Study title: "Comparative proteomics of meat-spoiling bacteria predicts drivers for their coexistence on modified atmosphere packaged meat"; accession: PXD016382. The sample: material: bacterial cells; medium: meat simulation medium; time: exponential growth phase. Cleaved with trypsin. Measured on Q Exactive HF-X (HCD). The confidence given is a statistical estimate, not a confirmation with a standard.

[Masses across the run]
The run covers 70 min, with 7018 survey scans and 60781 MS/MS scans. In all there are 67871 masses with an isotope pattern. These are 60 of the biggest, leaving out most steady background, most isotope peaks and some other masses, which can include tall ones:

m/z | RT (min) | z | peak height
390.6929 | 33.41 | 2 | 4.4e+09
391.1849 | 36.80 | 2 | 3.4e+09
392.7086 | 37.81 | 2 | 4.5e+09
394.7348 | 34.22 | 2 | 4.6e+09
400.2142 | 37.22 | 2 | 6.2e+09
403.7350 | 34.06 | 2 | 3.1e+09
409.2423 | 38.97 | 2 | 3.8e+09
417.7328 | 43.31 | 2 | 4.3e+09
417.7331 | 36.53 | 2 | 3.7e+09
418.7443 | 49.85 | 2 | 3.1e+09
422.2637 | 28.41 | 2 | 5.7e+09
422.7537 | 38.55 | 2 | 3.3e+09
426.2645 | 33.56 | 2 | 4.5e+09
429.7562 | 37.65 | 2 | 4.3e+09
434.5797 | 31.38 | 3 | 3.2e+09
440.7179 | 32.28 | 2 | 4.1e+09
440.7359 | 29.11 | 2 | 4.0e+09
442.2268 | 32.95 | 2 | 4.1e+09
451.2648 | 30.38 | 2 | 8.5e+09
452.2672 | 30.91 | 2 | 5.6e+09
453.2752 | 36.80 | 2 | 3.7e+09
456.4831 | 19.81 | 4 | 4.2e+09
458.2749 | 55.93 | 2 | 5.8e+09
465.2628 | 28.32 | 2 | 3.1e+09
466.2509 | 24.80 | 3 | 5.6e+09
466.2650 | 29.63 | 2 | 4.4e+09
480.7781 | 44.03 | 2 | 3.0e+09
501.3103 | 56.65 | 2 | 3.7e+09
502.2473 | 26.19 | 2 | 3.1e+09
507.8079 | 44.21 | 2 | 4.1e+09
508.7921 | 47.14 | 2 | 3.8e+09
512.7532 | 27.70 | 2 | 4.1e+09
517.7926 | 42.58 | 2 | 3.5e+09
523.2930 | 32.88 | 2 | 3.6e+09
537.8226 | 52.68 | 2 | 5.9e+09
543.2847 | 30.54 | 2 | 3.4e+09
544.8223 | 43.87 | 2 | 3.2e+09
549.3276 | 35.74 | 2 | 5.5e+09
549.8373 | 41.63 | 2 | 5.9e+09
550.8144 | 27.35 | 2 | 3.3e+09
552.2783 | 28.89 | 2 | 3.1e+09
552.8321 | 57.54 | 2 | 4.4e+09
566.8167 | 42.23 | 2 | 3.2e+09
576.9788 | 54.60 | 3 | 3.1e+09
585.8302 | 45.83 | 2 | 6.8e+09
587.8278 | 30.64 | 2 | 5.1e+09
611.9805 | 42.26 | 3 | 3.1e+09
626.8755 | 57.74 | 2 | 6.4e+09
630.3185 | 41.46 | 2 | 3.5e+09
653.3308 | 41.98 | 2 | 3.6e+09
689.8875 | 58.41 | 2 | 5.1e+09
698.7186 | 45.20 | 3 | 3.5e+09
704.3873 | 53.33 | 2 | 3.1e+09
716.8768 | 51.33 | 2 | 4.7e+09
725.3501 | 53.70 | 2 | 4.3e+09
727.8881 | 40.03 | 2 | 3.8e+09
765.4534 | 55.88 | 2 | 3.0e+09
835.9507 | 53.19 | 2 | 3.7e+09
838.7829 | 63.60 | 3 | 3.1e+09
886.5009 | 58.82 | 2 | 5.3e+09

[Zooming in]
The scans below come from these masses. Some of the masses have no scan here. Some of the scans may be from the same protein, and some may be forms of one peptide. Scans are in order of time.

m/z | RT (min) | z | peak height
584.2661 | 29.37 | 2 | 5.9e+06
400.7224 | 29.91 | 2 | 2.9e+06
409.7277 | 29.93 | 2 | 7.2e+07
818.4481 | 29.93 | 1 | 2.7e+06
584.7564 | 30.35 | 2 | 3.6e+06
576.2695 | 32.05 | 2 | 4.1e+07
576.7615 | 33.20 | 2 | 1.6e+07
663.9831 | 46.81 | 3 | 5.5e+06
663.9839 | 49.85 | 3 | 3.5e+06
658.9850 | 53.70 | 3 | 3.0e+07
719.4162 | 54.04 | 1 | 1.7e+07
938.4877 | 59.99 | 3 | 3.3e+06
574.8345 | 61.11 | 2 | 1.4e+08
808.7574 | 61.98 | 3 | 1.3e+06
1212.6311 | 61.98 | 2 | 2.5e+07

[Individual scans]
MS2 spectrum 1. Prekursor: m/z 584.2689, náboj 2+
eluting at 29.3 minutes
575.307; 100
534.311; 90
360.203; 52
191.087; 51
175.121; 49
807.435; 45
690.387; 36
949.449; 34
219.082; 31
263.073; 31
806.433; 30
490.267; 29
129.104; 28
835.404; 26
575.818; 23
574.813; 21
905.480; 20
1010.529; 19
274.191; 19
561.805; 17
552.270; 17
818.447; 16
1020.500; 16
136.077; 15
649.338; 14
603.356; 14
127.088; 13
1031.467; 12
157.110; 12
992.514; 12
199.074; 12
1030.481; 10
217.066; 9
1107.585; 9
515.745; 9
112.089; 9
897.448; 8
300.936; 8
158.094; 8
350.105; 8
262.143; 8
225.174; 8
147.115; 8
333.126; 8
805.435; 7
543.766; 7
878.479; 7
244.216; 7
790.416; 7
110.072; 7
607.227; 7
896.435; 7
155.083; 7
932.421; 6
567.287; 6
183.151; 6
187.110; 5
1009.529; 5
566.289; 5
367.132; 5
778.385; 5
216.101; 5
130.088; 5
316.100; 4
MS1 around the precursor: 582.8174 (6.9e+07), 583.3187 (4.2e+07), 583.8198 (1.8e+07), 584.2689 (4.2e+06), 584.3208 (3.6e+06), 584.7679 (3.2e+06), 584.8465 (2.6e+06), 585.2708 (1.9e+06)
Annotated peaks:
- 534.311: y4
- 191.087: a2
- 175.121: y1
- 949.449: y8
- 219.082: b2
- 835.404: y7
- 274.191: y2
- 552.270: precursor-CH4SO++
- 136.077: imm Y
- 649.338: y5
- 157.110: y1-H2O
- 112.089: imm R-NH3
- 158.094: y1-NH3
- 333.126: b3
- 155.083: b2-CH4SO
- 932.421: y8-NH3
- 778.385: y6
- 316.100: b3-NH3
Likeliest peptide: M[+15.9949]ANGEDPYVR
Confidence: very strong
From: Ribonuclease J (KII88_04540, A0AB35FZ34)

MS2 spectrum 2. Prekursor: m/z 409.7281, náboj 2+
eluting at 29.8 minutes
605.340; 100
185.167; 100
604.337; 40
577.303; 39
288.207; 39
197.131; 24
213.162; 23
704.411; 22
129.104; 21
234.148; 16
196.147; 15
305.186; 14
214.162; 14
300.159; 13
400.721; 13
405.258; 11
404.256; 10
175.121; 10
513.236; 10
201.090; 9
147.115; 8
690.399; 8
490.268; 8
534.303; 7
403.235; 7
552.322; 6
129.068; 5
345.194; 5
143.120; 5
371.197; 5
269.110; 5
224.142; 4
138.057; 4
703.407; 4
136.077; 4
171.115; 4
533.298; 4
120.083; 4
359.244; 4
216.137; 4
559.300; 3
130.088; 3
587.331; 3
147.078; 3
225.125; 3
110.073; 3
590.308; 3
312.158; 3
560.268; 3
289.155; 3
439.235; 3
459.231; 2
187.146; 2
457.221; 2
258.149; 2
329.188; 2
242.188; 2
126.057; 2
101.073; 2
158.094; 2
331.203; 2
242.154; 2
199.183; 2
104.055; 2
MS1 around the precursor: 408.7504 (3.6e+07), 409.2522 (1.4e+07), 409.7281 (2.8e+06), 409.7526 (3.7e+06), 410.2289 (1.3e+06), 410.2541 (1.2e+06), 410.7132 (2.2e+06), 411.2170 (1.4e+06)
Annotated peaks:
- 577.303: y5
- 288.207: y2
- 214.162: a2
- 400.721: precursor-H2O++
- 175.121: y1
- 513.236: b5-H2O
- 490.268: y4
- 403.235: y3
- 224.142: b2-H2O
- 225.125: b2-NH3
- 312.158: b3-NH3
- 560.268: y5-NH3
- 289.155: y5++
- 329.188: b3
- 101.073: a1
- 158.094: y1-NH3
- 242.154: b2
Likeliest peptide: QISSDLR
Confidence: very strong
From: Ribonuclease J (KII88_04540, A0AB35FZ34)
Likely also present: LVAEVASK (2+, m/z 408.75): y1 147.115, b2 213.162, y2 234.148, y3 305.186, y4 404.256, y5 533.298, y6 604.337, y7 703.407

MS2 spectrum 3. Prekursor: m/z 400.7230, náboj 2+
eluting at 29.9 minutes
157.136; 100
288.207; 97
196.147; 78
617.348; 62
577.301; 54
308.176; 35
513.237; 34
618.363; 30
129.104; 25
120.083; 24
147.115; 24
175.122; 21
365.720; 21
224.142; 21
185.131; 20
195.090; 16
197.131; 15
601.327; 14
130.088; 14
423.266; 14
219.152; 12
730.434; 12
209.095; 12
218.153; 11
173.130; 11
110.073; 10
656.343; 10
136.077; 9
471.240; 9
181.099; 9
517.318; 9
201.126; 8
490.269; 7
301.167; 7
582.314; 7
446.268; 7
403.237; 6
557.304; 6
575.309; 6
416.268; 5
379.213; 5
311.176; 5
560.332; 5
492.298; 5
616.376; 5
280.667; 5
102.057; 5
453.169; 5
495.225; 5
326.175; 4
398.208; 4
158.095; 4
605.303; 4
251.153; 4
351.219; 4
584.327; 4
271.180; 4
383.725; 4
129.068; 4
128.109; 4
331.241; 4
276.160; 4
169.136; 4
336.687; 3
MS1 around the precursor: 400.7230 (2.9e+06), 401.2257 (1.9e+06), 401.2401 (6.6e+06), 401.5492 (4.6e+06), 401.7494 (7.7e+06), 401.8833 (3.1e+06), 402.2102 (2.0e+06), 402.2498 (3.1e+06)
Annotated peaks: none
Likeliest peptide: unknown

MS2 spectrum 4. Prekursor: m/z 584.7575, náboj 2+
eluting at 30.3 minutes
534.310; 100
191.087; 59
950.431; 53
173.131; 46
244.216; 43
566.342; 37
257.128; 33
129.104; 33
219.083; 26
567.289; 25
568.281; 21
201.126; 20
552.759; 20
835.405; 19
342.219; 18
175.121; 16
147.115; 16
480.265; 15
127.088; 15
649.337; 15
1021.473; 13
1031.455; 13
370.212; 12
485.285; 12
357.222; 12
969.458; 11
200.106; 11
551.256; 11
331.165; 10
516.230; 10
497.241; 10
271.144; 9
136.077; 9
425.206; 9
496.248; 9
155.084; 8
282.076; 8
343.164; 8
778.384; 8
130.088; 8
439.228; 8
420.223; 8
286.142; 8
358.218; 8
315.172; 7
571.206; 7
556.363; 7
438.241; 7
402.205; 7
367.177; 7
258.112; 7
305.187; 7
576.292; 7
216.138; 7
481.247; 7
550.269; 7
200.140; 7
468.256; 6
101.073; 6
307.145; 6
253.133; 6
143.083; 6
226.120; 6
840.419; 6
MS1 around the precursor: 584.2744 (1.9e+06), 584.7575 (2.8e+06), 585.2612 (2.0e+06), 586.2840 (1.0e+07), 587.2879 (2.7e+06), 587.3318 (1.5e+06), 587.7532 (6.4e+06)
Relative to scan 1, the neutral mass is about 0.98 Da heavier. Shared peaks include that scan's b2, y1, y4, y5, y6 and y7. Shifted by that mass: scan 1's y8 to 950.431.
Annotated peaks:
- 534.310: y4
- 191.087: a2
- 950.431: y8
- 219.083: b2
- 552.759: precursor-CH4SO++
- 835.405: y7
- 175.121: y1
- 649.337: y5
- 1021.473: y9
- 136.077: imm Y
- 155.084: b2-CH4SO
- 778.384: y6
- 571.206: b6-CH4SO
Likeliest peptide: M[+15.9949]AN[+0.9840]GEDPYVR
Confidence: very strong
From: Ribonuclease J (KII88_04540, A0AB35FZ34)

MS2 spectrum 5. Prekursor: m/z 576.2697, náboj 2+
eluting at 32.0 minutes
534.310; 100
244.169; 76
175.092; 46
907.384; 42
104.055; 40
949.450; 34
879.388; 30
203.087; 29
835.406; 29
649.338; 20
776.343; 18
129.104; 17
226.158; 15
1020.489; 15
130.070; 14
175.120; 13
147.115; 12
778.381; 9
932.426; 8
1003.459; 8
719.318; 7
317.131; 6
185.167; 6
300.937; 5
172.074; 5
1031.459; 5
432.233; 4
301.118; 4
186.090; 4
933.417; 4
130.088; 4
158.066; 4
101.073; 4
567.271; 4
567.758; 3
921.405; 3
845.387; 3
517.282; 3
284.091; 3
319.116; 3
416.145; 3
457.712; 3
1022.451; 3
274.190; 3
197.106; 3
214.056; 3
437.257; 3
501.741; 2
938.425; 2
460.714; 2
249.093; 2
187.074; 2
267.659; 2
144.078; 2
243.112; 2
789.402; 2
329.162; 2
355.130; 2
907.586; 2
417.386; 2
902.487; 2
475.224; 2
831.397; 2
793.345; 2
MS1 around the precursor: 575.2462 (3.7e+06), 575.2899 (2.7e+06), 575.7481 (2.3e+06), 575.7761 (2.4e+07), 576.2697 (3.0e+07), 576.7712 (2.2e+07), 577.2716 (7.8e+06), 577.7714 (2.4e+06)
Against scan 1, this peptide measures about 16.00 Da lighter. The peaks in common include scan 1's y1, y2, y4, y5, y6, y7 and y8. Shifted by that mass: scan 1's b2 to 203.087, b3 to 317.131.
Annotated peaks:
- 534.310: y4
- 175.092: a2
- 104.055: imm M
- 949.450: y8
- 203.087: b2
- 835.406: y7
- 649.338: y5
- 1020.489: y9
- 175.120: y1
- 778.381: y6
- 932.426: y8-NH3
- 1003.459: y9-NH3
- 317.131: b3
- 172.074: internal NG
- 301.118: internal NGE
- 186.090: internal AN
- 567.758: precursor-NH3++
- 517.282: y4-NH3
- 416.145: internal NGED
- 274.190: y2
- 437.257: y3
- 501.741: y9-H2O++
- 187.074: internal GE
- 144.078: internal NG-CO
- 243.112: internal ANG
- 475.224: y8++
Likeliest peptide: MANGEDPYVR
Confidence: very strong
From: Ribonuclease J (KII88_04540, A0AB35FZ34)
Likely also present: GRDNFEGMPK (2+, m/z 575.78): y1 147.115, y2 244.169, b3 329.162, y4 432.233, b6 719.318, b7 776.343, b8 907.384

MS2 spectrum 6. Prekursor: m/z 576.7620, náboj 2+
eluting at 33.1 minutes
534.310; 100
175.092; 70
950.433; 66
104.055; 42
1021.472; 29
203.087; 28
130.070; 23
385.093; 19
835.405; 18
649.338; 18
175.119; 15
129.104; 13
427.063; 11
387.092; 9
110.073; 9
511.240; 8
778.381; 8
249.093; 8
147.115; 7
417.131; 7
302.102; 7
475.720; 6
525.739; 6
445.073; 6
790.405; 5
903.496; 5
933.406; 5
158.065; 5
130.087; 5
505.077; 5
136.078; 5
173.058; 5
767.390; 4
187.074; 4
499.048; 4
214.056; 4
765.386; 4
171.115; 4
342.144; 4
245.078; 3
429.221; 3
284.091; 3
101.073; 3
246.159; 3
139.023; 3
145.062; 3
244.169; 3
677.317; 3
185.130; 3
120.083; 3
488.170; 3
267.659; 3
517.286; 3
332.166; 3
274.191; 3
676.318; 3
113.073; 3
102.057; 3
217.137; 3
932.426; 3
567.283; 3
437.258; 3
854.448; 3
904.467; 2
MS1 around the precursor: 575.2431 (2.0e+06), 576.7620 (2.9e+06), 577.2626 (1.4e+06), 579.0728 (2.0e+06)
Compared with scan 5, this peptide measures about 0.98 Da heavier. Shared peaks include that scan's b2, y1, y2, y3, y4, y5, y6 and y7. Moved by the same mass, divided by the ion's charge: scan 5's y8 to 950.433, y8++ to 475.720, y9 to 1021.472.
Annotated peaks:
- 534.310: y4
- 175.092: a2
- 950.433: y8
- 104.055: imm M
- 1021.472: y9
- 203.087: b2
- 835.405: y7
- 649.338: y5
- 175.119: y1
- 511.240: y9++
- 778.381: y6
- 417.131: internal N[+0.9840]GED
- 302.102: internal N[+0.9840]GE
- 475.720: y8++
- 933.406: y8-NH3
- 136.078: imm Y
- 173.058: internal N[+0.9840]G
- 187.074: internal AN[+0.9840]
- 245.078: internal ED
- 284.091: internal N[+0.9840]GE-H2O
- 145.062: internal N[+0.9840]G-CO
- 517.286: y4-NH3
- 274.191: y2
- 102.057: imm E
- 932.426: y8-H2O
- 437.258: y3
Likeliest peptide: MAN[+0.9840]GEDPYVR
Confidence: very strong
From: Ribonuclease J (KII88_04540, A0AB35FZ34)

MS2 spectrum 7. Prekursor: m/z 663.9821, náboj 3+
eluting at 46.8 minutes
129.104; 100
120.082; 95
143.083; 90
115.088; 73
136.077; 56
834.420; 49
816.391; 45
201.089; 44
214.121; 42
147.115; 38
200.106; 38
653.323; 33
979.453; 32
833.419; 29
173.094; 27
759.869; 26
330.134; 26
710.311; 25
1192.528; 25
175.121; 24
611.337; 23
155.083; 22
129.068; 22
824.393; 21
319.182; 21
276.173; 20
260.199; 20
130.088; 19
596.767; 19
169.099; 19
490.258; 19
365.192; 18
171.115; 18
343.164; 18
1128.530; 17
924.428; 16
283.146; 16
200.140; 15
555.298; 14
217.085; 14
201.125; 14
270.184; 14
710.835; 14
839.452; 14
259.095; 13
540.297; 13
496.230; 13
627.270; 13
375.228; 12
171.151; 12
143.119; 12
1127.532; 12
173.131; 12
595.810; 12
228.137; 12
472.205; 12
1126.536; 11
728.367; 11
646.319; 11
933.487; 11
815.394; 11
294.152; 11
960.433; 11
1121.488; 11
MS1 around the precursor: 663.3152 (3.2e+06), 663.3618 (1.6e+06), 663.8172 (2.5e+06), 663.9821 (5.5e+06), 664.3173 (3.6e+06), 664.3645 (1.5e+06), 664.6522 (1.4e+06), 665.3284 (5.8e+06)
Annotated peaks:
- 129.104: y1-H2O
- 143.083: b2
- 115.088: a2
- 214.121: b3
- 147.115: y1
- 759.869: y13++
- 330.134: internal AEE
- 1192.528: y10
- 824.393: y14++
- 130.088: y1-NH3
- 596.767: y10++
- 365.192: y3
- 343.164: b4
- 1128.530: y10-CH4SO
- 924.428: y16++
- 496.230: y4
- 627.270: y5
- 472.205: b5
- 815.394: y14-H2O++
- 294.152: y2
- 1121.488: y9
Likeliest peptide: AAAEEVNIAEDHIMMAM[+15.9949]K
Confidence: very strong
From: Ribonuclease J (KII88_04540, A0AB35FZ34)

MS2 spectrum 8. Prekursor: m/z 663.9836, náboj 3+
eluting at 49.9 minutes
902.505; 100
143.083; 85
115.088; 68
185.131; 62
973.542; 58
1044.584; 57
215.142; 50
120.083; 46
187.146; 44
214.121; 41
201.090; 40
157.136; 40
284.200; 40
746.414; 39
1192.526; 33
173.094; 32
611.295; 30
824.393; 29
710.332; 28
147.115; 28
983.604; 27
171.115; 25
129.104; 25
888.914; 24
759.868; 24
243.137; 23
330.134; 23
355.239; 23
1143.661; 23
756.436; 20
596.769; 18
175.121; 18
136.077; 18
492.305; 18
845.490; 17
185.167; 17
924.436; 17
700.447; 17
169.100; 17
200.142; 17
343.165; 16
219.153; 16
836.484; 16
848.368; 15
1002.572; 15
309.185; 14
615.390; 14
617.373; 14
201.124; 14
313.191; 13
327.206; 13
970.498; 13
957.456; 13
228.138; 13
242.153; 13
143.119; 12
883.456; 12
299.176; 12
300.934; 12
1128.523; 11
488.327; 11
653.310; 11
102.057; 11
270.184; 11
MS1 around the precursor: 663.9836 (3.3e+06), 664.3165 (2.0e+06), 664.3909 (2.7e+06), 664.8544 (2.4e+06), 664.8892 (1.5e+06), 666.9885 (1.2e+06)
Annotated peaks:
- 143.083: b2
- 115.088: a2
- 214.121: b3
- 1192.526: y10
- 824.393: y14++
- 710.332: y12++
- 147.115: y1
- 129.104: y1-H2O
- 888.914: y15++
- 759.868: y13++
- 330.134: internal AEE
- 596.769: y10++
- 924.436: y16++
- 343.165: b4
- 327.206: internal VNI
- 653.310: y11++
- 102.057: imm E
Likeliest peptide: AAAEEVNISEDHIMMAMK
Confidence: very weak
Other possibilities: AAAEEVNIAEDHIMM[+15.9949]AMK [very weak]; AAAEEVNIAEDHIM[+15.9949]MAMK [very weak]; AAAEEVNIAEDHIMMAM[+15.9949]K [very weak]
Likely also present: AIVAAGVEEVTIR (2+, m/z 664.39): y1 175.121, b2 185.131, b3 284.200, b4 355.239, y4 488.327, y5 617.373, y6 746.414, y8 902.505, y9 973.542, y10 1044.584

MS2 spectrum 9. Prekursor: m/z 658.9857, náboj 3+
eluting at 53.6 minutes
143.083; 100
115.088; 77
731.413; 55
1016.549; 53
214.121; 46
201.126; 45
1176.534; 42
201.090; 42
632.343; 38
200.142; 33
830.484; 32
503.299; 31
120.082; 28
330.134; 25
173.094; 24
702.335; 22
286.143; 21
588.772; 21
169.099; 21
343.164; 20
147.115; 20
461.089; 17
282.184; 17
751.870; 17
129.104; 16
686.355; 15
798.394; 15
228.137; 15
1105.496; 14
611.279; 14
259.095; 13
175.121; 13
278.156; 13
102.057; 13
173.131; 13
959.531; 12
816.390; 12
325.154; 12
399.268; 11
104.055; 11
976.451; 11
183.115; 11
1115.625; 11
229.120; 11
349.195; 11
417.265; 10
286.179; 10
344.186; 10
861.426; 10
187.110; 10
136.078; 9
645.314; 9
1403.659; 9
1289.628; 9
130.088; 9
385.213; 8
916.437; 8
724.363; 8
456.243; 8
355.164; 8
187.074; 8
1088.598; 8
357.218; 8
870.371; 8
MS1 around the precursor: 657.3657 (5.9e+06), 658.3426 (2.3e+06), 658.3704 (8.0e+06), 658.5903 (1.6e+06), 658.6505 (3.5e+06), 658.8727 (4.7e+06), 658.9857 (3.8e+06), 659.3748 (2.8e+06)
Annotated peaks:
- 143.083: b2
- 115.088: a2
- 214.121: b3
- 201.126: internal EV-CO
- 1176.534: y10
- 201.090: internal AE
- 200.142: internal NI-CO
- 330.134: internal AEE
- 173.094: internal AE-CO
- 702.335: y12++
- 588.772: y10++
- 343.164: b4
- 147.115: y1
- 751.870: y13++
- 129.104: y1-H2O
- 228.137: internal NI
- 1105.496: y9
- 611.279: y5
- 259.095: internal EE
- 278.156: y2
- 102.057: imm E
- 816.390: y14++
- 325.154: b4-H2O
- 104.055: imm M
- 976.451: y8
- 229.120: internal EV
- 349.195: y3
- 861.426: y7
- 645.314: y11++
- 1403.659: y12
- 1289.628: y11
- 130.088: y1-NH3
- 916.437: y16++
- 724.363: y6
Likeliest peptide: AAAEEVNIAEDHIMMAMK selected as M+1
Confidence: very strong
From: Ribonuclease J (KII88_04540, A0AB35FZ34)

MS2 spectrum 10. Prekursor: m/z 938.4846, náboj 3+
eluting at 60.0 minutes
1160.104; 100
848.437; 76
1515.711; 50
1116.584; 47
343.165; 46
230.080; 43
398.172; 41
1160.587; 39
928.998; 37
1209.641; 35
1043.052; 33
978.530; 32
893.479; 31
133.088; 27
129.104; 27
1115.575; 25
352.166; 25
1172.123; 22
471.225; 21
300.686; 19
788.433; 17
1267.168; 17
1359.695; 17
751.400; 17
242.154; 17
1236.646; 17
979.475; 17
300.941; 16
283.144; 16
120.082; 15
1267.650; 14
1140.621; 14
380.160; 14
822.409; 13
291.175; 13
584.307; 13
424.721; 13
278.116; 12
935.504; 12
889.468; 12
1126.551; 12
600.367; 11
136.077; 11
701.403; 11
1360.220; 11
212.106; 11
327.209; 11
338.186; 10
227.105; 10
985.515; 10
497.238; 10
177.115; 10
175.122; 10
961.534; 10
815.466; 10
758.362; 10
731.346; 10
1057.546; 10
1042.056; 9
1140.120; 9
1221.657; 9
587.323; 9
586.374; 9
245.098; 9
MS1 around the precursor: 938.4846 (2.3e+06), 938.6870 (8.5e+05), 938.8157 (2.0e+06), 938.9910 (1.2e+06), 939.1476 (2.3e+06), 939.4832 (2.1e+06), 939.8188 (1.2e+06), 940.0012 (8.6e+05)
Annotated peaks:
- 848.437: y7
- 1515.711: y12
- 343.165: b3
- 230.080: b2
- 1115.575: y18++
- 1172.123: y19++
- 471.225: b4
- 979.475: y8
- 120.082: imm F
- 822.409: y13++
- 584.307: b5
- 424.721: y7++
- 1126.551: y9
- 136.077: imm Y
- 327.209: internal INV
- 338.186: y2
- 985.515: y16++
- 175.122: y1
- 758.362: y12++
- 731.346: b6
- 1057.546: b9
- 1042.056: y17++
Likeliest peptide: NDLQIM[+15.9949]INVLKPEYFMPVQGEYR
Confidence: very strong
From: Ribonuclease J (KII88_04540, A0AB35FZ34)

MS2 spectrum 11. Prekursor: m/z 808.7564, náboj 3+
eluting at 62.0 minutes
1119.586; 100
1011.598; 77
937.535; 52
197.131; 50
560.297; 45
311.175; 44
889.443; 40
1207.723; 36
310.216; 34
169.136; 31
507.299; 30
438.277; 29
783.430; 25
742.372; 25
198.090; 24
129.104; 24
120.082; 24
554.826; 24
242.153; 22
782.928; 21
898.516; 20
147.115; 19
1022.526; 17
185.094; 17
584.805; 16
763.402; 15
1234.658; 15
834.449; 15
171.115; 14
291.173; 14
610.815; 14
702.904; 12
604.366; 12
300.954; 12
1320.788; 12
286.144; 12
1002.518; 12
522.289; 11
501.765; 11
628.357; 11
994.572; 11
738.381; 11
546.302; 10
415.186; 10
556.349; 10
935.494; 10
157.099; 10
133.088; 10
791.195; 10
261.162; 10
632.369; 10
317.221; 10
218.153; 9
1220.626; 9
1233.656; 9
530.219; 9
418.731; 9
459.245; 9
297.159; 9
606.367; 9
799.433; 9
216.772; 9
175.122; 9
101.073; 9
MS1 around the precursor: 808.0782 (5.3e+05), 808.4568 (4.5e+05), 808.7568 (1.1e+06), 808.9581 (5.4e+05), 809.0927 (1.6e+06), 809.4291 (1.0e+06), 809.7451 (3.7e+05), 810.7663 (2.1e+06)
Annotated peaks:
- 1119.586: y11
- 560.297: y11++
- 889.443: b8
- 742.372: b7
- 129.104: y1-H2O
- 120.082: imm F
- 147.115: y1
- 1022.526: y10
- 763.402: y7
- 834.449: y8
- 171.115: b2
- 610.815: y12++
- 286.144: internal TPS
- 1002.518: b9
- 415.186: b4
- 935.494: y9
- 632.369: y6
- 317.221: y3
- 218.153: y2
- 1220.626: y12
- 530.219: b5
- 459.245: y9-H2O++
Likeliest peptide: IGEDDLVFITTTPSTAMESVVAK
Confidence: very strong
From: Ribonuclease J (KII88_04540, A0AB35FZ34)

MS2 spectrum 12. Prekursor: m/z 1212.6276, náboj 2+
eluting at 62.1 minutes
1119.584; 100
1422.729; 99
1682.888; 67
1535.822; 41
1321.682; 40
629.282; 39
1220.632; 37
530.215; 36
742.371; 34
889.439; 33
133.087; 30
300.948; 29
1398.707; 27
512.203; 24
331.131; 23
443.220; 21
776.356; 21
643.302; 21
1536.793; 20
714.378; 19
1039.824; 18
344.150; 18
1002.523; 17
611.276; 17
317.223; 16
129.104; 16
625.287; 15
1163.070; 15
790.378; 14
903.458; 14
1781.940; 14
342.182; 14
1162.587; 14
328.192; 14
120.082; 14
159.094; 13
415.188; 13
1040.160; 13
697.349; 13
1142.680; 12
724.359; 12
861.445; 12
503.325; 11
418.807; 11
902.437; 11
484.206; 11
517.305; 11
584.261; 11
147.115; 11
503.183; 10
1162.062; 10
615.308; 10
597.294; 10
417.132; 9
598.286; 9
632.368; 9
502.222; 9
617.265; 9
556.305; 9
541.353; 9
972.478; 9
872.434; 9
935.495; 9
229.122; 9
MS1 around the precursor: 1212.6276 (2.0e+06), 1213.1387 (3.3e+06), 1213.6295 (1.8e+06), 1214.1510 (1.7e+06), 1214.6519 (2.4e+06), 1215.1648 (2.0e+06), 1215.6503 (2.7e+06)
Same neutral mass as scan 11, at another charge and at about the same time. Shared peaks include scan 11's b8, b9, y1, y3, y6, y9, y11 and y12.
Annotated peaks:
- 1119.584: y11
- 1422.729: y14
- 1682.888: y16
- 1535.822: y15
- 1321.682: y13
- 1220.632: y12
- 530.215: b5
- 742.371: b7
- 889.439: b8
- 512.203: b5-H2O
- 443.220: internal DDLV
- 643.302: b6
- 714.378: a7
- 344.150: internal DDL
- 1002.523: b9
- 317.223: y3
- 129.104: y1-H2O
- 625.287: b6-H2O
- 1781.940: y17
- 328.192: internal DLV
- 120.082: imm F
- 415.188: b4
- 724.359: b7-H2O
- 861.445: a8
- 503.325: y5
- 147.115: y1
- 615.308: a6
- 417.132: internal GEDD
- 632.368: y6
- 502.222: a5
- 617.265: internal PSTAME
- 935.495: y9
- 229.122: internal DL
Likeliest peptide: IGEDDLVFITTTPSTAMESVVAK
Confidence: very strong
From: Ribonuclease J (KII88_04540, A0AB35FZ34)

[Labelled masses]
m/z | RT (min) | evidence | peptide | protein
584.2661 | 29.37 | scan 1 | M[+15.9949]ANGEDPYVR | Ribonuclease J (A0AB35FZ34)
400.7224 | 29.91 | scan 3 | not assigned | -
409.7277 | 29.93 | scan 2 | QISSDLR | Ribonuclease J (A0AB35FZ34)
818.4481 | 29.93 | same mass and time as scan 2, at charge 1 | QISSDLR | Ribonuclease J (A0AB35FZ34)
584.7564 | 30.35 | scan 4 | M[+15.9949]AN[+0.9840]GEDPYVR | Ribonuclease J (A0AB35FZ34)
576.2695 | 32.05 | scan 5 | MANGEDPYVR | Ribonuclease J (A0AB35FZ34)
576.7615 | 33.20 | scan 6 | MAN[+0.9840]GEDPYVR | Ribonuclease J (A0AB35FZ34)
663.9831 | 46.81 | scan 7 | AAAEEVNIAEDHIMMAM[+15.9949]K | Ribonuclease J (A0AB35FZ34)
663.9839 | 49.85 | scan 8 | AAAEEVNISEDHIMMAMK (only a guess) | -
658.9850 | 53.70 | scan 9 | AAAEEVNIAEDHIMMAMK selected as M+1 | Ribonuclease J (A0AB35FZ34)
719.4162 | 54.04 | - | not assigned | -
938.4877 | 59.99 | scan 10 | NDLQIM[+15.9949]INVLKPEYFMPVQGEYR | Ribonuclease J (A0AB35FZ34)
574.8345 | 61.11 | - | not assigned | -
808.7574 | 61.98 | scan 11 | IGEDDLVFITTTPSTAMESVVAK | Ribonuclease J (A0AB35FZ34)
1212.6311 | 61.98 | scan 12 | IGEDDLVFITTTPSTAMESVVAK | Ribonuclease J (A0AB35FZ34)

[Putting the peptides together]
- Scans 1, 2, 4, 5, 6, 7, 9, 10, 11 and 12: 5 peptides of Ribonuclease J (KII88_04540, A0AB35FZ34). These scans cover residues 312-344, 358-364, 372-394 and 401-418 of its 600 residues.